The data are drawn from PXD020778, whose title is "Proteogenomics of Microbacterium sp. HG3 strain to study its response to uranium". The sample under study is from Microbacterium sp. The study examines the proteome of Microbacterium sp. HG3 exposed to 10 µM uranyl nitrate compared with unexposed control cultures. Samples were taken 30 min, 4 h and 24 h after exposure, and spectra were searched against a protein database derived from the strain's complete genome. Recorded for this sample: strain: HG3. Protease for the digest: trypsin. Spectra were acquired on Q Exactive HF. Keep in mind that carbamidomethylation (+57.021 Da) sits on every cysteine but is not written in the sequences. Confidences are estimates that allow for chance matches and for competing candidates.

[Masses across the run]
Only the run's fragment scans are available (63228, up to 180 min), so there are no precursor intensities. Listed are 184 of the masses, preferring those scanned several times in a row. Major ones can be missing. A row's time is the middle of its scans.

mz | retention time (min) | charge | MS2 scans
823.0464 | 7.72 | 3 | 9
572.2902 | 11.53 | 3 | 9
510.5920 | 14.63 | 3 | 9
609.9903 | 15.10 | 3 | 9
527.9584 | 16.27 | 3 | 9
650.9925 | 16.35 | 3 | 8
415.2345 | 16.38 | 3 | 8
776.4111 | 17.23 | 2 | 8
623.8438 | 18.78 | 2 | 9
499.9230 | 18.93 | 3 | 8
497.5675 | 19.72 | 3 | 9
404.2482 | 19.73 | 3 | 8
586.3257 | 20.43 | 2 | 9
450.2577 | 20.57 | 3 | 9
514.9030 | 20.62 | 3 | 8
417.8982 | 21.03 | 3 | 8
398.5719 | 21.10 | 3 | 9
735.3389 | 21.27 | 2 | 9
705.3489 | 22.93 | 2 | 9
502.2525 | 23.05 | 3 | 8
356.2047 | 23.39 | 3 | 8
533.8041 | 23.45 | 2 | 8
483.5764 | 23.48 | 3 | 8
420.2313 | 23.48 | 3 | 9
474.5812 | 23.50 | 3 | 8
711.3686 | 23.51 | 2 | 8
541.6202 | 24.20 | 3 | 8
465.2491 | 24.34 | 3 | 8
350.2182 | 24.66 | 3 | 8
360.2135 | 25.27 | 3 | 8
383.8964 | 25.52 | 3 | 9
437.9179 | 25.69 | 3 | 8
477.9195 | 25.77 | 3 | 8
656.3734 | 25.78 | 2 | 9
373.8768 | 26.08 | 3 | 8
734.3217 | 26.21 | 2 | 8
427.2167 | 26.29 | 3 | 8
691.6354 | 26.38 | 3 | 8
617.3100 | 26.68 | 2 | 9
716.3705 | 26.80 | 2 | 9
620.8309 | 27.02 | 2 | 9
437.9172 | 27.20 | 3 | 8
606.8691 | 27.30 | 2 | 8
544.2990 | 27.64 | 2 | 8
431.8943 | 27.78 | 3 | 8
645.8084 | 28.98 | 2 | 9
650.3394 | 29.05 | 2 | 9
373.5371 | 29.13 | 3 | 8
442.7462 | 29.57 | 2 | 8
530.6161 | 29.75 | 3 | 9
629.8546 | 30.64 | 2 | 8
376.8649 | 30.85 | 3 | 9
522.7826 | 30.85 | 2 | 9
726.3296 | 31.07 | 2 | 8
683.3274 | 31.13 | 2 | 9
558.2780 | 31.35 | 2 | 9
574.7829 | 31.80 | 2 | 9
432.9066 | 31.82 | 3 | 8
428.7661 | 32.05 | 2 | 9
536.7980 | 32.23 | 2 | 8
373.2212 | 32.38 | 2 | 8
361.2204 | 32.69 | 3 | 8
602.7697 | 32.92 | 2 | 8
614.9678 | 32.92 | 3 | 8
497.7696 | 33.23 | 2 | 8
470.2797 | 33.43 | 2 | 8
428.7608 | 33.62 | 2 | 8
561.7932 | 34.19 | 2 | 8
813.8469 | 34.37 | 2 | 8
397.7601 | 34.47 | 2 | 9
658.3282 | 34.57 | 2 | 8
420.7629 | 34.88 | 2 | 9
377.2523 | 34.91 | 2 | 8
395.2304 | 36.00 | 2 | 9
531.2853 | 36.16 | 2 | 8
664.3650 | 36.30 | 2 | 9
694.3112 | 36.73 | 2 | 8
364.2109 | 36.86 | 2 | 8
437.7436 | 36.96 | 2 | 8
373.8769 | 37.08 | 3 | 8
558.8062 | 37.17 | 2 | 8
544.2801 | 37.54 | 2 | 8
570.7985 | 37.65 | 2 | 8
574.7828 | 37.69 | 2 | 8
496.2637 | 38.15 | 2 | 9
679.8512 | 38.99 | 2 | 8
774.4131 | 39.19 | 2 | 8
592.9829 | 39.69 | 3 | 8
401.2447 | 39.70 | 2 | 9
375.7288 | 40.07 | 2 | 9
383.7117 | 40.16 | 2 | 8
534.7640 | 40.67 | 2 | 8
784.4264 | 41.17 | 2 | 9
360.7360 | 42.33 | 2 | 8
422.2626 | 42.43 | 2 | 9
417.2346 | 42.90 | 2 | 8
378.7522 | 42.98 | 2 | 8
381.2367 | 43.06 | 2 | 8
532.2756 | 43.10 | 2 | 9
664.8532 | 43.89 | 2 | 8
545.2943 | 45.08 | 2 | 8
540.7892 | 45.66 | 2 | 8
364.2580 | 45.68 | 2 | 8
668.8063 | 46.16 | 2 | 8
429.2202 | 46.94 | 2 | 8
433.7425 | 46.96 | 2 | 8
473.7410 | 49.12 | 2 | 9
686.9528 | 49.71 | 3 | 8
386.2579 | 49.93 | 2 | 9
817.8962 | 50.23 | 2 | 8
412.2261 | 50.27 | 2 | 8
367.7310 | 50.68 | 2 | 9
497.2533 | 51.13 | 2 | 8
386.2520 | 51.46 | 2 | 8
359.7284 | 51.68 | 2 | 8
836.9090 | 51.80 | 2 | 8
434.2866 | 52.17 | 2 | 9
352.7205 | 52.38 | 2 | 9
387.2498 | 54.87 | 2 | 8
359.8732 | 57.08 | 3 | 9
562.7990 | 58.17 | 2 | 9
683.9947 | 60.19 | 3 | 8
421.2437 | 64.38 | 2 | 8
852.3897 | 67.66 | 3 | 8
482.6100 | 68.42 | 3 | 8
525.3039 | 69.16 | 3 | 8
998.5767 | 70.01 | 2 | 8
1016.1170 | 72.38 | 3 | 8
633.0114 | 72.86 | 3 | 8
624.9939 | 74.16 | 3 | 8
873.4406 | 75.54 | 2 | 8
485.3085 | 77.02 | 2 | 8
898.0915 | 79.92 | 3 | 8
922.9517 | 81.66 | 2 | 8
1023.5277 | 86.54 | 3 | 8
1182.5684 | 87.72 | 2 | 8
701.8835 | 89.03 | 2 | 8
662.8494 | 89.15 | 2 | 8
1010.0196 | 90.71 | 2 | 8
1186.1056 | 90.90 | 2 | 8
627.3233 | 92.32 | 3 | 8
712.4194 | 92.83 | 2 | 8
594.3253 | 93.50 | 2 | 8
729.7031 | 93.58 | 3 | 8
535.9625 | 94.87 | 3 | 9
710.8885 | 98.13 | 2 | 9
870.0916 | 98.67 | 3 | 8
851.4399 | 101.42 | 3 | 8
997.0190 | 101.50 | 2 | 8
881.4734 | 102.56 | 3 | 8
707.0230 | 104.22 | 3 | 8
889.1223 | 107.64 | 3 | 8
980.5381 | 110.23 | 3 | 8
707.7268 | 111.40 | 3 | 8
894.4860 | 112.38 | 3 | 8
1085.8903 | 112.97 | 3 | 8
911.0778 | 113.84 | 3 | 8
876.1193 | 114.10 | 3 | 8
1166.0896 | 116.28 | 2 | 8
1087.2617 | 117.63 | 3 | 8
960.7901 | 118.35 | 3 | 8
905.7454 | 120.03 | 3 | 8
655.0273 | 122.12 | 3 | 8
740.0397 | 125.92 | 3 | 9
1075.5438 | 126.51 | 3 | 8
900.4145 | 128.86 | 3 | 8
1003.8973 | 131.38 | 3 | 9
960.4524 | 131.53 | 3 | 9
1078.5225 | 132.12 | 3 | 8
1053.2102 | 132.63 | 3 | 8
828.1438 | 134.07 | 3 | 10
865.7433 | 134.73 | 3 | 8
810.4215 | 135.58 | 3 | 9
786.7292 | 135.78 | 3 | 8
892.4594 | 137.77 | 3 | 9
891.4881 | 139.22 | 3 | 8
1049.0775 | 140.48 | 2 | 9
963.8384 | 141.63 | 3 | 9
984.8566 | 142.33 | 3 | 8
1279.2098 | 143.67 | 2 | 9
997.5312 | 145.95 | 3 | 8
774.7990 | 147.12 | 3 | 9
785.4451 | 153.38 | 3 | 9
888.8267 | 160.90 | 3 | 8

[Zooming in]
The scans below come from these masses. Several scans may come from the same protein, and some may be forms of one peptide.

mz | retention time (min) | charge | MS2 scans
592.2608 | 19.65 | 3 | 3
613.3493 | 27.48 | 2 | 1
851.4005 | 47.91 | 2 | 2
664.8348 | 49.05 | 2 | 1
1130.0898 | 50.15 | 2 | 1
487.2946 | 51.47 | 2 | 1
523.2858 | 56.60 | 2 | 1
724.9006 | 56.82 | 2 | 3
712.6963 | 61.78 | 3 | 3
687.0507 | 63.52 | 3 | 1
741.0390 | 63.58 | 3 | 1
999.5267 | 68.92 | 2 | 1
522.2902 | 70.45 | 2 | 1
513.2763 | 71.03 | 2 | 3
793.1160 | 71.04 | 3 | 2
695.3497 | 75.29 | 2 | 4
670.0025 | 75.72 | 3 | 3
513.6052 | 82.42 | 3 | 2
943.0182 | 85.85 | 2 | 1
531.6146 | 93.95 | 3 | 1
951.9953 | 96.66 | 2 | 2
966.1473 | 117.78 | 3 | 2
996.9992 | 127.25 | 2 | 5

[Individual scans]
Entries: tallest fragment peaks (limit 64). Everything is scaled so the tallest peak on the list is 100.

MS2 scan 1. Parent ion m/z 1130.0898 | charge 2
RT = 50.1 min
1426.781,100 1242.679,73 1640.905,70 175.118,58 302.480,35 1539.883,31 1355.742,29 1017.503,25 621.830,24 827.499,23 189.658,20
Candidates: {"GAHSEHTIAITEQGPIILTDR": "90%"}
Peak annotations:
  175.118 y1
  621.830 y11^2
  827.499 y7
  1017.503 b10
  1242.679 y11
  1355.742 y12
  1426.781 y13
  1539.883 y14
  1640.905 y15

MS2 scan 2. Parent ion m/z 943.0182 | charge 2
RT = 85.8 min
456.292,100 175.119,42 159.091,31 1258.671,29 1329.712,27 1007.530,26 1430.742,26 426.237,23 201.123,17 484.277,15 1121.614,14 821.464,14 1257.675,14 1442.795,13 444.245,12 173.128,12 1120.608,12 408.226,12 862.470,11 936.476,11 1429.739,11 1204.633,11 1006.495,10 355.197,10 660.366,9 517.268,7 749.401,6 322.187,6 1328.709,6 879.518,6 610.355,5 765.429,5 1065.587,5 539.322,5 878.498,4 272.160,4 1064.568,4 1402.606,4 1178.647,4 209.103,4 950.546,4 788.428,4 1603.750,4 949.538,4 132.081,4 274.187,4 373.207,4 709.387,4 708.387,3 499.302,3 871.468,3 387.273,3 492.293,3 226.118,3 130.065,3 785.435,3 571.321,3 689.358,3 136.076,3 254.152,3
Candidates: {"SLATAIAHLADIHDPLAR": "99%"}
Peak annotations:
  173.128 a2
  175.119 y1
  201.123 b2
  209.103 internal-AH
  254.152 b3-H2O
  272.160 b3
  322.187 internal-IAH
  355.197 b4-H2O
  373.207 b4
  426.237 b5-H2O
  444.245 b5
  456.292 y4
  539.322 b6-H2O
  571.321 y5
  610.355 b7-H2O
  708.387 y6
  765.429 b8
  821.464 y7
  878.498 b9
  936.476 y8
  949.538 b10
  950.546 b10+i
  1007.530 y9
  1064.568 b11
  1120.608 y10
  1121.614 y10+i
  1257.675 y11
  1328.709 y12
  1429.739 b14
Probably mixed in: LGLHAADAIVDGAWGQM[+15.9949]VAM[+15.9949]QGTDIVR, 3+, precursor 943.13. Ions: y2 274.187, y3 387.273, b5 492.293, y6 660.366, y7 788.428, y9 1006.495, b13 1204.633

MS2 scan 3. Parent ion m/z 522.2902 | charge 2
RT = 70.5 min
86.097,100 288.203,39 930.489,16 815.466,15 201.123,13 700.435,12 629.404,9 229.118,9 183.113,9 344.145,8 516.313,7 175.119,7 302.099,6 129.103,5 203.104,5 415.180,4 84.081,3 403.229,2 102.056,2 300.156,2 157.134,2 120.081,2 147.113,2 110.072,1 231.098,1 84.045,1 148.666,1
Candidates: {"IDDALLDLR": "99%"}
Peak annotations:
  86.097 Imm-L/I
  175.119 y1
  201.123 a2
  229.118 b2
  288.203 y2
  300.156 internal-DAL
  302.099 internal-DDA
  344.145 b3
  403.229 y3
  415.180 b4
  516.313 y4
  629.404 y5
  700.435 y6
  815.466 y7
  930.489 y8

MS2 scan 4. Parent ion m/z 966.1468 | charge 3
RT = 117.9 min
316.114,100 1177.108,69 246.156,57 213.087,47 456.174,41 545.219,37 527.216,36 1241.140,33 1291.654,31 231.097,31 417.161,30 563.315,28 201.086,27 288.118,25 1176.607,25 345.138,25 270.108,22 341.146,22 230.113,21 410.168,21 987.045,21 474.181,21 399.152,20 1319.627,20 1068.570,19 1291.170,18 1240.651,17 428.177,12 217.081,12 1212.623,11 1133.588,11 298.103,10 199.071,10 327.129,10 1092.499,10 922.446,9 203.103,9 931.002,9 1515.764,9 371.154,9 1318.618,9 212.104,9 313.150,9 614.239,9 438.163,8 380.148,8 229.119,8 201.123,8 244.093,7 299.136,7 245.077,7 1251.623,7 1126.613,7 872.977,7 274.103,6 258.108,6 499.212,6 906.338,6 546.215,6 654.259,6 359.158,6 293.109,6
Candidates: {"DAETGASEYIDLVLGNIGRETESTTVR": "45%", "DAETGASEYLDLVLGNIGRETESTTVR": "45%"}
These differ only by I and L, which have the same mass.
Peak annotations, taking the likeliest candidate:
  199.071 internal-SE-H2O
  201.086 internal-AE
  201.123 internal-TV
  203.103 internal-TT
  212.104 internal-TGA-H2O
  213.087 internal-ET-H2O
  217.081 internal-SE
  229.119 internal-ID
  230.113 internal-TGA
  231.097 internal-ET
  288.118 a3
  298.103 b3-H2O
  316.114 b3
  345.138 internal-GASE
  359.158 internal-AETG
  380.148 internal-SEY
  399.152 b4-H2O
  417.161 b4
  456.174 b5-H2O
  474.181 b5
  527.216 b6-H2O
  545.219 b6
  563.315 y5
  614.239 b7-H2O
  872.977 y16^2
  906.338 b9-H2O
  922.446 y8
  987.045 y18^2
  1068.570 y19^2
  1176.607 y21^2
  1291.170 y24^2
  1515.764 y14-NH3

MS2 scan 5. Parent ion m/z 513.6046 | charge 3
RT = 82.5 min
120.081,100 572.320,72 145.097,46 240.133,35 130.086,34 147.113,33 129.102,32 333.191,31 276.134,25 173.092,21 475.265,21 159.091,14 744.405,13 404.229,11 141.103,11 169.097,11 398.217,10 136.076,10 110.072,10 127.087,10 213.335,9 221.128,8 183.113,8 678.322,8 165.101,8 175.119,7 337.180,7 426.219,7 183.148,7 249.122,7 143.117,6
Candidates: {"ATFQFTVTAPAAWK": "99%"}
Peak annotations:
  120.081 Imm-F
  129.102 y1-H2O
  130.086 y1-NH3
  141.103 internal-AP-CO
  145.097 a2
  147.113 y1
  159.091 Imm-W
  169.097 internal-AP
  173.092 b2
  221.128 internal-TF-CO
  240.133 internal-APA
  249.122 internal-TF
  276.134 internal-FQ
  333.191 y2
  404.229 y3
  475.265 y4
  572.320 y5
  678.322 b6-H2O
  744.405 y7

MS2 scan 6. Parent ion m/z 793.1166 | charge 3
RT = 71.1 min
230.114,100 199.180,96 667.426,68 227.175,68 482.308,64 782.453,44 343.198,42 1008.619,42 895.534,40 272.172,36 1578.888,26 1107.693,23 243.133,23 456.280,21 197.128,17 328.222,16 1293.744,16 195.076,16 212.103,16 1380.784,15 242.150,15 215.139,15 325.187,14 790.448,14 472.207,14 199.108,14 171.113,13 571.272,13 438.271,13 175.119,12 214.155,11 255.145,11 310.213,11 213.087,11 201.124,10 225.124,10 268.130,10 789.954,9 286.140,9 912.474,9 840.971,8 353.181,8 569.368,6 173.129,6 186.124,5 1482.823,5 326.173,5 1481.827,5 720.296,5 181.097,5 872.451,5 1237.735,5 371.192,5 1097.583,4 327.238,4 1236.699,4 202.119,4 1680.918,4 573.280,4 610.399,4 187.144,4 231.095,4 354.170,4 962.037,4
Candidates: {"ILTQLETPTSGEVLLDGKPIPR": "99%"}
Peak annotations:
  171.113 internal-TP-CO
  175.119 y1
  181.097 internal-TP-H2O
  186.124 internal-GK
  187.144 internal-LT-CO
  197.128 internal-LT-H2O
  199.108 internal-TP
  199.180 a2
  202.119 internal-TQ-CO
  212.103 internal-TQ-H2O
  213.087 internal-ET-H2O
  214.155 internal-QL-CO
  215.139 internal-LT
  225.124 internal-LE-H2O
  227.175 b2
  230.114 internal-TQ
  231.095 internal-ET
  242.150 internal-QL
  243.133 internal-LE
  255.145 y2-NH3
  268.130 internal-PTS-H2O
  272.172 y2
  286.140 internal-PTS
  310.213 b3-H2O
  325.187 internal-LTQ-H2O
  328.222 b3
  343.198 internal-LTQ
  353.181 internal-QLE-H2O
  371.192 internal-QLE
  438.271 b4-H2O
  456.280 b4
  472.207 internal-PTSGE
  482.308 y4
  569.368 b5
  571.272 internal-PTSGEV
  610.399 y5
  667.426 y6
  782.453 y7
  789.954 y15^2
  895.534 y8
  1008.619 y9
  1107.693 y10
  1293.744 y12
  1380.784 y13
  1481.827 y14
  1482.823 b14
  1578.888 y15

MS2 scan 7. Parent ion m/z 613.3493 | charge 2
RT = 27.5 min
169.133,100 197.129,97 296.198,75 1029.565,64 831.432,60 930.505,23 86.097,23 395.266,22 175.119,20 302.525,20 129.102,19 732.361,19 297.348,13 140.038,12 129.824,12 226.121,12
Candidates: {"PVVVVATNEAAR": "90%"}
Peak annotations:
  169.133 a2
  175.119 y1
  197.129 b2
  296.198 b3
  395.266 b4
  732.361 y7
  831.432 y8
  930.505 y9
  1029.565 y10

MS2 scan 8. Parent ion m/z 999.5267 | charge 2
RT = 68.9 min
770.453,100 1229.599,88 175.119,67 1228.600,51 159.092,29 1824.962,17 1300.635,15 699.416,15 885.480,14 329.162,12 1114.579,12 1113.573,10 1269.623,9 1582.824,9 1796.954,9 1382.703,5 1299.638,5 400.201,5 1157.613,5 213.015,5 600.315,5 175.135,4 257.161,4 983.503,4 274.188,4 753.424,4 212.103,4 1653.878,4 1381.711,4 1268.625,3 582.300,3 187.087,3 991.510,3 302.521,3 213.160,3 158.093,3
Candidates: {"AAWASLIERDDAPNTIVR": "90%"}
Peak annotations:
  158.093 y1-NH3
  159.092 Imm-W
  175.119 y1
  212.103 internal-PN
  213.160 internal-IV
  257.161 y2-NH3
  274.188 y2
  329.162 b3
  400.201 b4
  582.300 b6-H2O
  600.315 b6
  699.416 y6
  753.424 y7-NH3
  770.453 y7
  885.480 y8
  1113.573 b10
  1114.579 b10+i
  1228.600 b11
  1268.625 y11-NH3
  1299.638 b12
  1381.711 y12-NH3
  1382.703 y12-NH3+i

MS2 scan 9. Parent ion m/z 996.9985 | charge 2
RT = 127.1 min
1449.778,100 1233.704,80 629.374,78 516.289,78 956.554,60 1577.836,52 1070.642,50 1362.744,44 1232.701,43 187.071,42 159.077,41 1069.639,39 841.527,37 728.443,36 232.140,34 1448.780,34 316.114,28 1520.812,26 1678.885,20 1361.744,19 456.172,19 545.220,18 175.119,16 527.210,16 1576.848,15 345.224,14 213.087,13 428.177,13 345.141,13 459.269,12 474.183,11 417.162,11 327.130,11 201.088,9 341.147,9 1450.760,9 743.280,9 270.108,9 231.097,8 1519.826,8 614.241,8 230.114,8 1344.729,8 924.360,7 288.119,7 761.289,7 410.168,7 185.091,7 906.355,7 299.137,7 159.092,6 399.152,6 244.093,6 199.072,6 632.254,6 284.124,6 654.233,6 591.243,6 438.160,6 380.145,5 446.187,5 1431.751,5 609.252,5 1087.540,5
Candidates: {"DAETGASEYIDLVLGNIGR": "50%", "DAETGASEYLDLVLGNIGR": "50%"}
These differ only by I and L, which have the same mass.
Peak annotations, taking the likeliest candidate:
  159.077 a2
  175.119 y1
  187.071 b2
  201.088 internal-AE
  213.087 internal-ET-H2O
  230.114 internal-TGA
  231.097 internal-ET
  232.140 y2
  288.119 a3
  316.114 b3
  345.141 internal-GASE
  345.224 y3
  380.145 internal-SEY
  399.152 b4-H2O
  417.162 b4
  446.187 a5
  456.172 b5-H2O
  459.269 y4
  474.183 b5
  516.289 y5
  527.210 b6-H2O
  545.220 b6
  614.241 b7-H2O
  629.374 y6
  632.254 b7
  728.443 y7
  743.280 b8-H2O
  761.289 b8
  841.527 y8
  906.355 b9-H2O
  924.360 b9
  956.554 y9
  1069.639 y10
  1070.642 y10+i
  1232.701 y11
  1344.729 y12-NH3
  1361.744 y12
  1431.751 y13-NH3
  1448.780 y13
  1519.826 y14
  1576.848 y15

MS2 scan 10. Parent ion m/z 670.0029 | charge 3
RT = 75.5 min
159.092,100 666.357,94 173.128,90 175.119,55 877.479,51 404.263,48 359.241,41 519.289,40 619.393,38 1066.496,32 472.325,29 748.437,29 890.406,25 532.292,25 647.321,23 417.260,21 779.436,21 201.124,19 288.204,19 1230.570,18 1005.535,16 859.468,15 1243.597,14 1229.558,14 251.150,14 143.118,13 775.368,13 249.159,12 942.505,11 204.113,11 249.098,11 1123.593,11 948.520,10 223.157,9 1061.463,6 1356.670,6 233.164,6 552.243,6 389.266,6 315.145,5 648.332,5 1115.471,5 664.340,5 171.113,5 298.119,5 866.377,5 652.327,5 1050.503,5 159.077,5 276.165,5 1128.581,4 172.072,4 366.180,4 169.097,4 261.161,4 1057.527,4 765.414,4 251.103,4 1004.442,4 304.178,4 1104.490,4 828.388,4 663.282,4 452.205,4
Candidates: {"SLWQHLDADYIFDKTR": "99%"}
Peak annotations:
  159.092 Imm-W
  173.128 a2
  175.119 y1
  201.124 b2
  223.157 internal-HL-CO
  233.164 internal-IF-CO
  251.150 internal-HL
  261.161 internal-IF
  276.165 y2
  315.145 internal-WQ
  366.180 internal-HLD
  404.263 y3
  452.205 internal-WQH
  519.289 y4
  652.327 b5
  666.357 y5
  765.414 b6
  779.436 y6
  942.505 y7
  1057.527 y8
  1066.496 b9
  1128.581 y9
  1229.558 b10
  1230.570 b10+i
  1243.597 y10
  1356.670 y11
Probably mixed in: RFIDDQDNGAEEFLALR, 3+, precursor 670.33. Ions: y2 288.204, b2 304.178, y3 359.241, b3 417.260, y4 472.325, b4 532.292, y5 619.393, y6 748.437, b6 775.368, y7 877.479, b7 890.406, y8 948.520, b8 1004.442, y9 1005.535, b9 1061.463

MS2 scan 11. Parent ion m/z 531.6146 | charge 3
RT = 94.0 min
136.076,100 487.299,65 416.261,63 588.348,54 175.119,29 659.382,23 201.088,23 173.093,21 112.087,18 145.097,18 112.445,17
Candidates: {"YSLDAIAAEATAAVAR": "90%"}
Peak annotations:
  112.087 Imm-R-NH3
  136.076 Imm-Y
  145.097 internal-AT-CO
  173.093 internal-AT
  175.119 y1
  201.088 internal-AE
  416.261 y4
  487.299 y5
  588.348 y6
  659.382 y7

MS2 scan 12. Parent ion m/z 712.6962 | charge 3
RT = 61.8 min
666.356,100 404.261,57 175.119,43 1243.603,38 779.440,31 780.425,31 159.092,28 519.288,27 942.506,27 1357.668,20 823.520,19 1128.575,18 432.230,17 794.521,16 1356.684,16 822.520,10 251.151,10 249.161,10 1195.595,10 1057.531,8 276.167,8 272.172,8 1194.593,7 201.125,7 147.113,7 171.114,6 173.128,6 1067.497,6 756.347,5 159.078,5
Against scan 10, this peptide measures about 128.08 Da heavier. The peaks in common include that scan's y4, y5, y6, y7, y8, y9, y10 and y11. Shifted by that mass: that scan's b5 to 780.425 (b6 here), b9 to 1194.593 (b10 here), b10 to 1357.668 (b11 here).
Candidates: {"KSLWQHLDADYIFDKTR": "90%"}
Peak annotations:
  159.092 Imm-W
  173.128 internal-SL-CO
  175.119 y1
  201.125 internal-SL
  251.151 internal-HL
  276.167 y2
  404.261 y3
  519.288 y4
  666.356 y5
  779.440 y6
  780.425 b6
  942.506 y7
  1057.531 y8
  1128.575 y9
  1194.593 b10
  1195.595 b10+i
  1243.603 y10
  1356.684 y11
  1357.668 b11

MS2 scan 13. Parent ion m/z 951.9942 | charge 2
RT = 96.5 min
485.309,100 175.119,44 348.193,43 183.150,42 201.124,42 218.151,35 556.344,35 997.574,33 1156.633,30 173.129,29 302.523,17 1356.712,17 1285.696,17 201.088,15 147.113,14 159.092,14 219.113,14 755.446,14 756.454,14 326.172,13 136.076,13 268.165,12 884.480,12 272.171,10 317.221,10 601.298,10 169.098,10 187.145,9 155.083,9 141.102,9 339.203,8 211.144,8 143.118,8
Candidates: {"SLFAEAESALEAQAPAVAK": "99%"}
Peak annotations:
  141.102 internal-AP-CO
  147.113 y1
  169.098 internal-AP
  173.129 a2
  201.088 internal-AE
  201.124 b2
  218.151 y2
  219.113 internal-FA
  268.165 internal-PAV
  317.221 y3
  339.203 internal-APAV
  348.193 b3
  485.309 y5
  556.344 y6
  601.298 b6-H2O
  755.446 y8
  884.480 y9
  997.574 y10

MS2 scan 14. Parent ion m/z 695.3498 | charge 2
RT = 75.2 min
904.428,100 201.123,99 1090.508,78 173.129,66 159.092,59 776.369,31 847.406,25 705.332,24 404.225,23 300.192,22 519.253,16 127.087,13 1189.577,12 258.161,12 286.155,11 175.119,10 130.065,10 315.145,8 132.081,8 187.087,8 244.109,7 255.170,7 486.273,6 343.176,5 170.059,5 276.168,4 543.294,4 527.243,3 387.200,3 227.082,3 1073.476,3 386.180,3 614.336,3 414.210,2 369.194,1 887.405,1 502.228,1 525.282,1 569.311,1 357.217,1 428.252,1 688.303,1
Candidates: {"SLVWGAAWDQTR": "99%"}
Peak annotations:
  159.092 Imm-W
  173.129 a2
  175.119 y1
  201.123 b2
  244.109 internal-WG
  258.161 internal-VW-CO
  276.168 y2
  286.155 internal-VW
  300.192 b3
  315.145 internal-WGA
  343.176 internal-VWG
  386.180 internal-WGAA
  387.200 y3-NH3
  404.225 y3
  486.273 b4
  502.228 y4-NH3
  519.253 y4
  525.282 b5-H2O
  543.294 b5
  614.336 b6
  688.303 y5-NH3
  705.332 y5
  776.369 y6
  847.406 y7
  887.405 y8-NH3
  904.428 y8
  1073.476 y9-NH3
  1090.508 y9
  1189.577 y10

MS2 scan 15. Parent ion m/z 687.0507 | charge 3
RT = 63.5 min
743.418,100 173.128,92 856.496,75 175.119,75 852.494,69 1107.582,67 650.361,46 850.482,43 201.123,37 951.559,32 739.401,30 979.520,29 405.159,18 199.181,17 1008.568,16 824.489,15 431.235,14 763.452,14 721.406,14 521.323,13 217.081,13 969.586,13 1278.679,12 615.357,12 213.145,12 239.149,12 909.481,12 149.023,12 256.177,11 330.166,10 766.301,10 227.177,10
Candidates: {"VRPGELSLVGAESIEAFKR isolated at M+1": "99%"}
Peak annotations:
  173.128 internal-LS-CO
  175.119 y1
  201.123 internal-LS
  217.081 internal-ES
  239.149 b2-NH3
  256.177 b2
  330.166 internal-ELS
  521.323 y4
  650.361 y5
  721.406 b7-H2O
  739.401 b7
  763.452 y6
  850.482 y7
  852.494 b8
  951.559 b9
  979.520 y8
  1008.568 b10
  1107.582 y10
  1278.679 b13-NH3

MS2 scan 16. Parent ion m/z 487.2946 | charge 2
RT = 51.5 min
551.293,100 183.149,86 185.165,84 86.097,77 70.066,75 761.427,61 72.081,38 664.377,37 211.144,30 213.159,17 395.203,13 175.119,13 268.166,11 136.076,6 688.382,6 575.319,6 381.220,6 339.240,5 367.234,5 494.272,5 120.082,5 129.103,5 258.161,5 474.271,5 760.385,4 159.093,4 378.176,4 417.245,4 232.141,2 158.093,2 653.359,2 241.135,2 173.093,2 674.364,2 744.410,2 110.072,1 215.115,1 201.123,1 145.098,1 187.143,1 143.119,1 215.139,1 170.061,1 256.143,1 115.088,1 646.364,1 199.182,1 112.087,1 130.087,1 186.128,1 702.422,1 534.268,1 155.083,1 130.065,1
Candidates: {"VIPLGVYGR": "99%"}
Peak annotations:
  70.066 Imm-P
  72.081 Imm-V
  86.097 Imm-L/I
  112.087 Imm-R-NH3
  136.076 Imm-Y
  158.093 y1-NH3
  175.119 y1
  183.149 internal-IP-CO
  185.165 a2
  211.144 internal-IP
  213.159 b2
  215.115 y2-NH3
  232.141 y2
  268.166 internal-PLG
  367.234 internal-PLGV
  378.176 y3-NH3
  381.220 y7^2
  395.203 y3
  494.272 y4
  534.268 y5-NH3
  551.293 y5
  664.377 y6
  744.410 y7-NH3
  761.427 y7

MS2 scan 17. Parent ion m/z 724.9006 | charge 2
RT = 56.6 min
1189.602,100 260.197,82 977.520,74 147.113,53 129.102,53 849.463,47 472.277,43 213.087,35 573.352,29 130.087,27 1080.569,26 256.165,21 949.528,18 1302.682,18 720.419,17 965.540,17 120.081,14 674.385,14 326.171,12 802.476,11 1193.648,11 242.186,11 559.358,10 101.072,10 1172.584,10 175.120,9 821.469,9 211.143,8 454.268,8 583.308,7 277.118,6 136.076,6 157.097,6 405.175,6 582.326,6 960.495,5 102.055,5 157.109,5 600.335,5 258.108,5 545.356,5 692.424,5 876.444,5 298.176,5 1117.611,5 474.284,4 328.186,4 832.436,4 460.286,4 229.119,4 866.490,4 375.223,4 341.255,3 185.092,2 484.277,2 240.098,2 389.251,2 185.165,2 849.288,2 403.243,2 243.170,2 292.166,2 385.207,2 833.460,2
Candidates: {"RVFAVFEQPDLK": "99%"}
Peak annotations:
  101.072 Imm-Q
  102.055 Imm-E
  120.081 Imm-F
  129.102 y1-H2O
  130.087 y1-NH3
  147.113 y1
  185.092 internal-PD-CO
  213.087 internal-PD
  229.119 internal-DL
  240.098 internal-EQ-H2O
  242.186 y2-H2O
  243.170 y2-NH3
  258.108 internal-EQ
  260.197 y2
  277.118 internal-FE
  326.171 internal-PDL
  375.223 y3
  403.243 b3
  405.175 internal-FEQ
  454.268 y4-H2O
  472.277 y4
  474.284 b4
  545.356 a5
  573.352 b5
  582.326 y5-H2O
  583.308 y5-NH3
  600.335 y5
  692.424 a6
  720.419 b6
  821.469 a7
  832.436 b7-NH3
  849.463 b7
  876.444 y7
  949.528 a8
  960.495 b8-NH3
  977.520 b8
  1172.584 b10-NH3
  1189.602 b10
  1302.682 b11
Probably mixed in: VGVIDYKDVATLR, 2+, precursor 724.91. Ions: b2 157.097, y1 175.120, b3 256.165, y3 389.251, y4 460.286, b5 484.277, y5 559.358, y6 674.385, y7 802.476, y8 965.540, y9 1080.569, y10 1193.648

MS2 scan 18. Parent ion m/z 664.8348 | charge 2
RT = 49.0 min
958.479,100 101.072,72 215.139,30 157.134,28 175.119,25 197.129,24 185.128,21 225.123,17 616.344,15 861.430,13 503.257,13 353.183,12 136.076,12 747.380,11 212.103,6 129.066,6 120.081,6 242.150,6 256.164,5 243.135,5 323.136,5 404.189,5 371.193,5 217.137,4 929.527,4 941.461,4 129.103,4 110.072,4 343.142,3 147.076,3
Candidates: {"ELQPNMLVNDR": "99%"}
Peak annotations:
  101.072 Imm-Q
  175.119 y1
  212.103 internal-PN
  215.139 a2
  225.123 b2-H2O
  242.150 internal-LQ
  243.135 b2
  343.142 internal-PNM
  353.183 b3-H2O
  371.193 b3
  404.189 y3
  503.257 y4
  616.344 y5
  747.380 y6
  861.430 y7
  941.461 y8-NH3
  958.479 y8

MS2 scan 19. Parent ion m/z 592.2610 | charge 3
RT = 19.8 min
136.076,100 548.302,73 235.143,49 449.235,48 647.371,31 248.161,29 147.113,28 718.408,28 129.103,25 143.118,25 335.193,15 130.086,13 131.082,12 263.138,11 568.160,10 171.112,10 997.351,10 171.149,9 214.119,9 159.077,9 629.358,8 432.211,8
Candidates: no reliable match

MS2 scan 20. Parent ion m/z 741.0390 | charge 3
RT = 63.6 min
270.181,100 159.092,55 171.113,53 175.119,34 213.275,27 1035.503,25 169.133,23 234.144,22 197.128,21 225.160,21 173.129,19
Candidates: {"GLVAPGSSTTAMLTVQNETESK": "60%"}
Peak annotations:
  171.113 b2
  234.144 y2
  270.181 b3
  1035.503 y9

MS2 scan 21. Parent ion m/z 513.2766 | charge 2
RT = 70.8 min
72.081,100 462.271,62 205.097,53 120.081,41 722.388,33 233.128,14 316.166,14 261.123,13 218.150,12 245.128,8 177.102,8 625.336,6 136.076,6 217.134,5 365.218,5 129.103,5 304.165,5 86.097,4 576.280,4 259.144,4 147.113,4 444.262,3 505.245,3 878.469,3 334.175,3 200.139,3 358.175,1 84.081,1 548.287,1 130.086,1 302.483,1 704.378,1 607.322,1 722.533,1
Candidates: {"FGVPYPFAK": "99%"}
Peak annotations:
  72.081 Imm-V
  84.081 Imm-K-NH3
  120.081 Imm-F
  129.103 y1-H2O
  130.086 y1-NH3
  136.076 Imm-Y
  147.113 y1
  177.102 a2
  200.139 y2-H2O
  205.097 b2
  217.134 internal-PF-CO
  218.150 y2
  233.128 internal-PY-CO
  245.128 internal-PF
  261.123 internal-PY
  304.165 b3
  316.166 internal-PFA
  358.175 internal-PYP
  365.218 y3
  444.262 y4-H2O
  462.271 y4
  505.245 internal-PYPF
  576.280 internal-PYPFA
  625.336 y5
  722.388 y6
  878.469 y8

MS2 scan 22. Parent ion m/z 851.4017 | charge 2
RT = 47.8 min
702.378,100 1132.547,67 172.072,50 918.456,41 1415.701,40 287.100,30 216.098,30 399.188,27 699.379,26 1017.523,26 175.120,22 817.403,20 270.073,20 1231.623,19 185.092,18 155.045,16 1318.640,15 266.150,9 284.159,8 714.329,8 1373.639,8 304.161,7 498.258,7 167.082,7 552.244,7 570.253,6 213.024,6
Candidates: {"NGDPSVDVTDPTSIER": "99%"}
Peak annotations:
  155.045 b2-NH3
  167.082 internal-PS-H2O
  172.072 b2
  175.120 y1
  185.092 internal-PS
  266.150 internal-PSV-H2O
  270.073 b3-NH3
  284.159 internal-PSV
  287.100 b3
  304.161 y2
  399.188 internal-DPSV
  498.258 internal-PSVDV
  552.244 b6-H2O
  570.253 b6
  702.378 y6
  817.403 y7
  918.456 y8
  1017.523 y9
  1132.547 y10
  1231.623 y11
  1318.640 y12
  1415.701 y13

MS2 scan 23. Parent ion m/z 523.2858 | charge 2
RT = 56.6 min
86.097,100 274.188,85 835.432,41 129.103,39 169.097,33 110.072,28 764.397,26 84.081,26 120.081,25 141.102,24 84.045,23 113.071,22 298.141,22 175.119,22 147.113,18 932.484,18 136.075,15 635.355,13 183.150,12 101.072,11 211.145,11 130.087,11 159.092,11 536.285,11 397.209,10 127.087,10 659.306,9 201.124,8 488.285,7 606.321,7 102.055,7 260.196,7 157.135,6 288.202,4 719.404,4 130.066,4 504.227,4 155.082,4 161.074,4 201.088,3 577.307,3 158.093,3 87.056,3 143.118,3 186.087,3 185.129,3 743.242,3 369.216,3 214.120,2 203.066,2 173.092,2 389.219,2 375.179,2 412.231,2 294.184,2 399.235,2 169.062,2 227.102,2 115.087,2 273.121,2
Candidates: {"IPAEVFDVR": "99%"}
Peak annotations:
  84.045 Imm-E-H2O
  86.097 Imm-L/I
  102.055 Imm-E
  120.081 Imm-F
  141.102 internal-PA-CO
  158.093 y1-NH3
  169.097 internal-PA
  173.092 internal-AE-CO
  175.119 y1
  183.150 a2
  201.088 internal-AE
  211.145 b2
  274.188 y2
  298.141 internal-PAE
  389.219 y3
  397.209 internal-PAEV
  536.285 y4
  635.355 y5
  659.306 internal-PAEVFD
  764.397 y6
  835.432 y7
  932.484 y8

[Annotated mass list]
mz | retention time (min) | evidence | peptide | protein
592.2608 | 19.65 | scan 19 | unlabelled | -
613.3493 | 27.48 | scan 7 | PVVVVATNEAAR | -
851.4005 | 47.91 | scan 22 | NGDPSVDVTDPTSIER | -
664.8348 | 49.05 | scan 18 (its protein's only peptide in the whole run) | ELQPNMLVNDR | Alpha-L-fucosidase (A0ACD4B1I8) (rests on one peptide)
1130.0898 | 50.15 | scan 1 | GAHSEHTIAITEQGPIILTDR | -
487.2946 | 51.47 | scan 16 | VIPLGVYGR | Aminopeptidase N (A0A4Y4B5H3)
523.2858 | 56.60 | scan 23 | IPAEVFDVR | -
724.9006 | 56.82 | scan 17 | RVFAVFEQPDLK | Aminopeptidase N (A0A4Y4B5H3)
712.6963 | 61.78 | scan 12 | KSLWQHLDADYIFDKTR | Aminopeptidase N (A0A4Y4B5H3)
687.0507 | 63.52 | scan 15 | VRPGELSLVGAESIEAFKR isolated at M+1 | -
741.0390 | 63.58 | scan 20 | GLVAPGSSTTAMLTVQNETESK (uncertain) | -
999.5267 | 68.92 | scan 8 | AAWASLIERDDAPNTIVR | Aminopeptidase N (A0A4Y4B5H3)
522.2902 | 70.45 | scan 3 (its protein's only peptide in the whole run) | IDDALLDLR | MDR family MFS transporter (A0AAJ5V958) (rests on one peptide)
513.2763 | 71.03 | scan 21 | FGVPYPFAK | Aminopeptidase N (A0A4Y4B5H3)
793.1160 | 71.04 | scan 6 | ILTQLETPTSGEVLLDGKPIPR | -
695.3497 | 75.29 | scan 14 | SLVWGAAWDQTR | Aminopeptidase N (A0A4Y4B5H3)
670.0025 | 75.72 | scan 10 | SLWQHLDADYIFDKTR | Aminopeptidase N (A0A4Y4B5H3)
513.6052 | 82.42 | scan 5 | ATFQFTVTAPAAWK | Aminopeptidase N (A0A4Y4B5H3)
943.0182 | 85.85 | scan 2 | SLATAIAHLADIHDPLAR | Aminopeptidase N (A0A4Y4B5H3)
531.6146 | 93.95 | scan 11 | YSLDAIAAEATAAVAR | -
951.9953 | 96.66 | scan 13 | SLFAEAESALEAQAPAVAK | -
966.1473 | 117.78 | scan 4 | DAETGASEYIDLVLGNIGRETESTTVR (I or L uncertain) | Aminopeptidase N (A0A4Y4B5H3)
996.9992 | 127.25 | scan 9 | DAETGASEYIDLVLGNIGR (I or L uncertain) | Aminopeptidase N (A0A4Y4B5H3)

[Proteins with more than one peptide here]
- Scans 2, 4, 5, 8, 9, 10, 12, 14, 16, 17 and 21: 11 peptides of Aminopeptidase N (MLI01_08370, A0A4Y4B5H3, Microbacterium maritypicum). These scans cover residues 132-157, 212-237, 247-255, 547-603 and 736-753 of its 850 residues.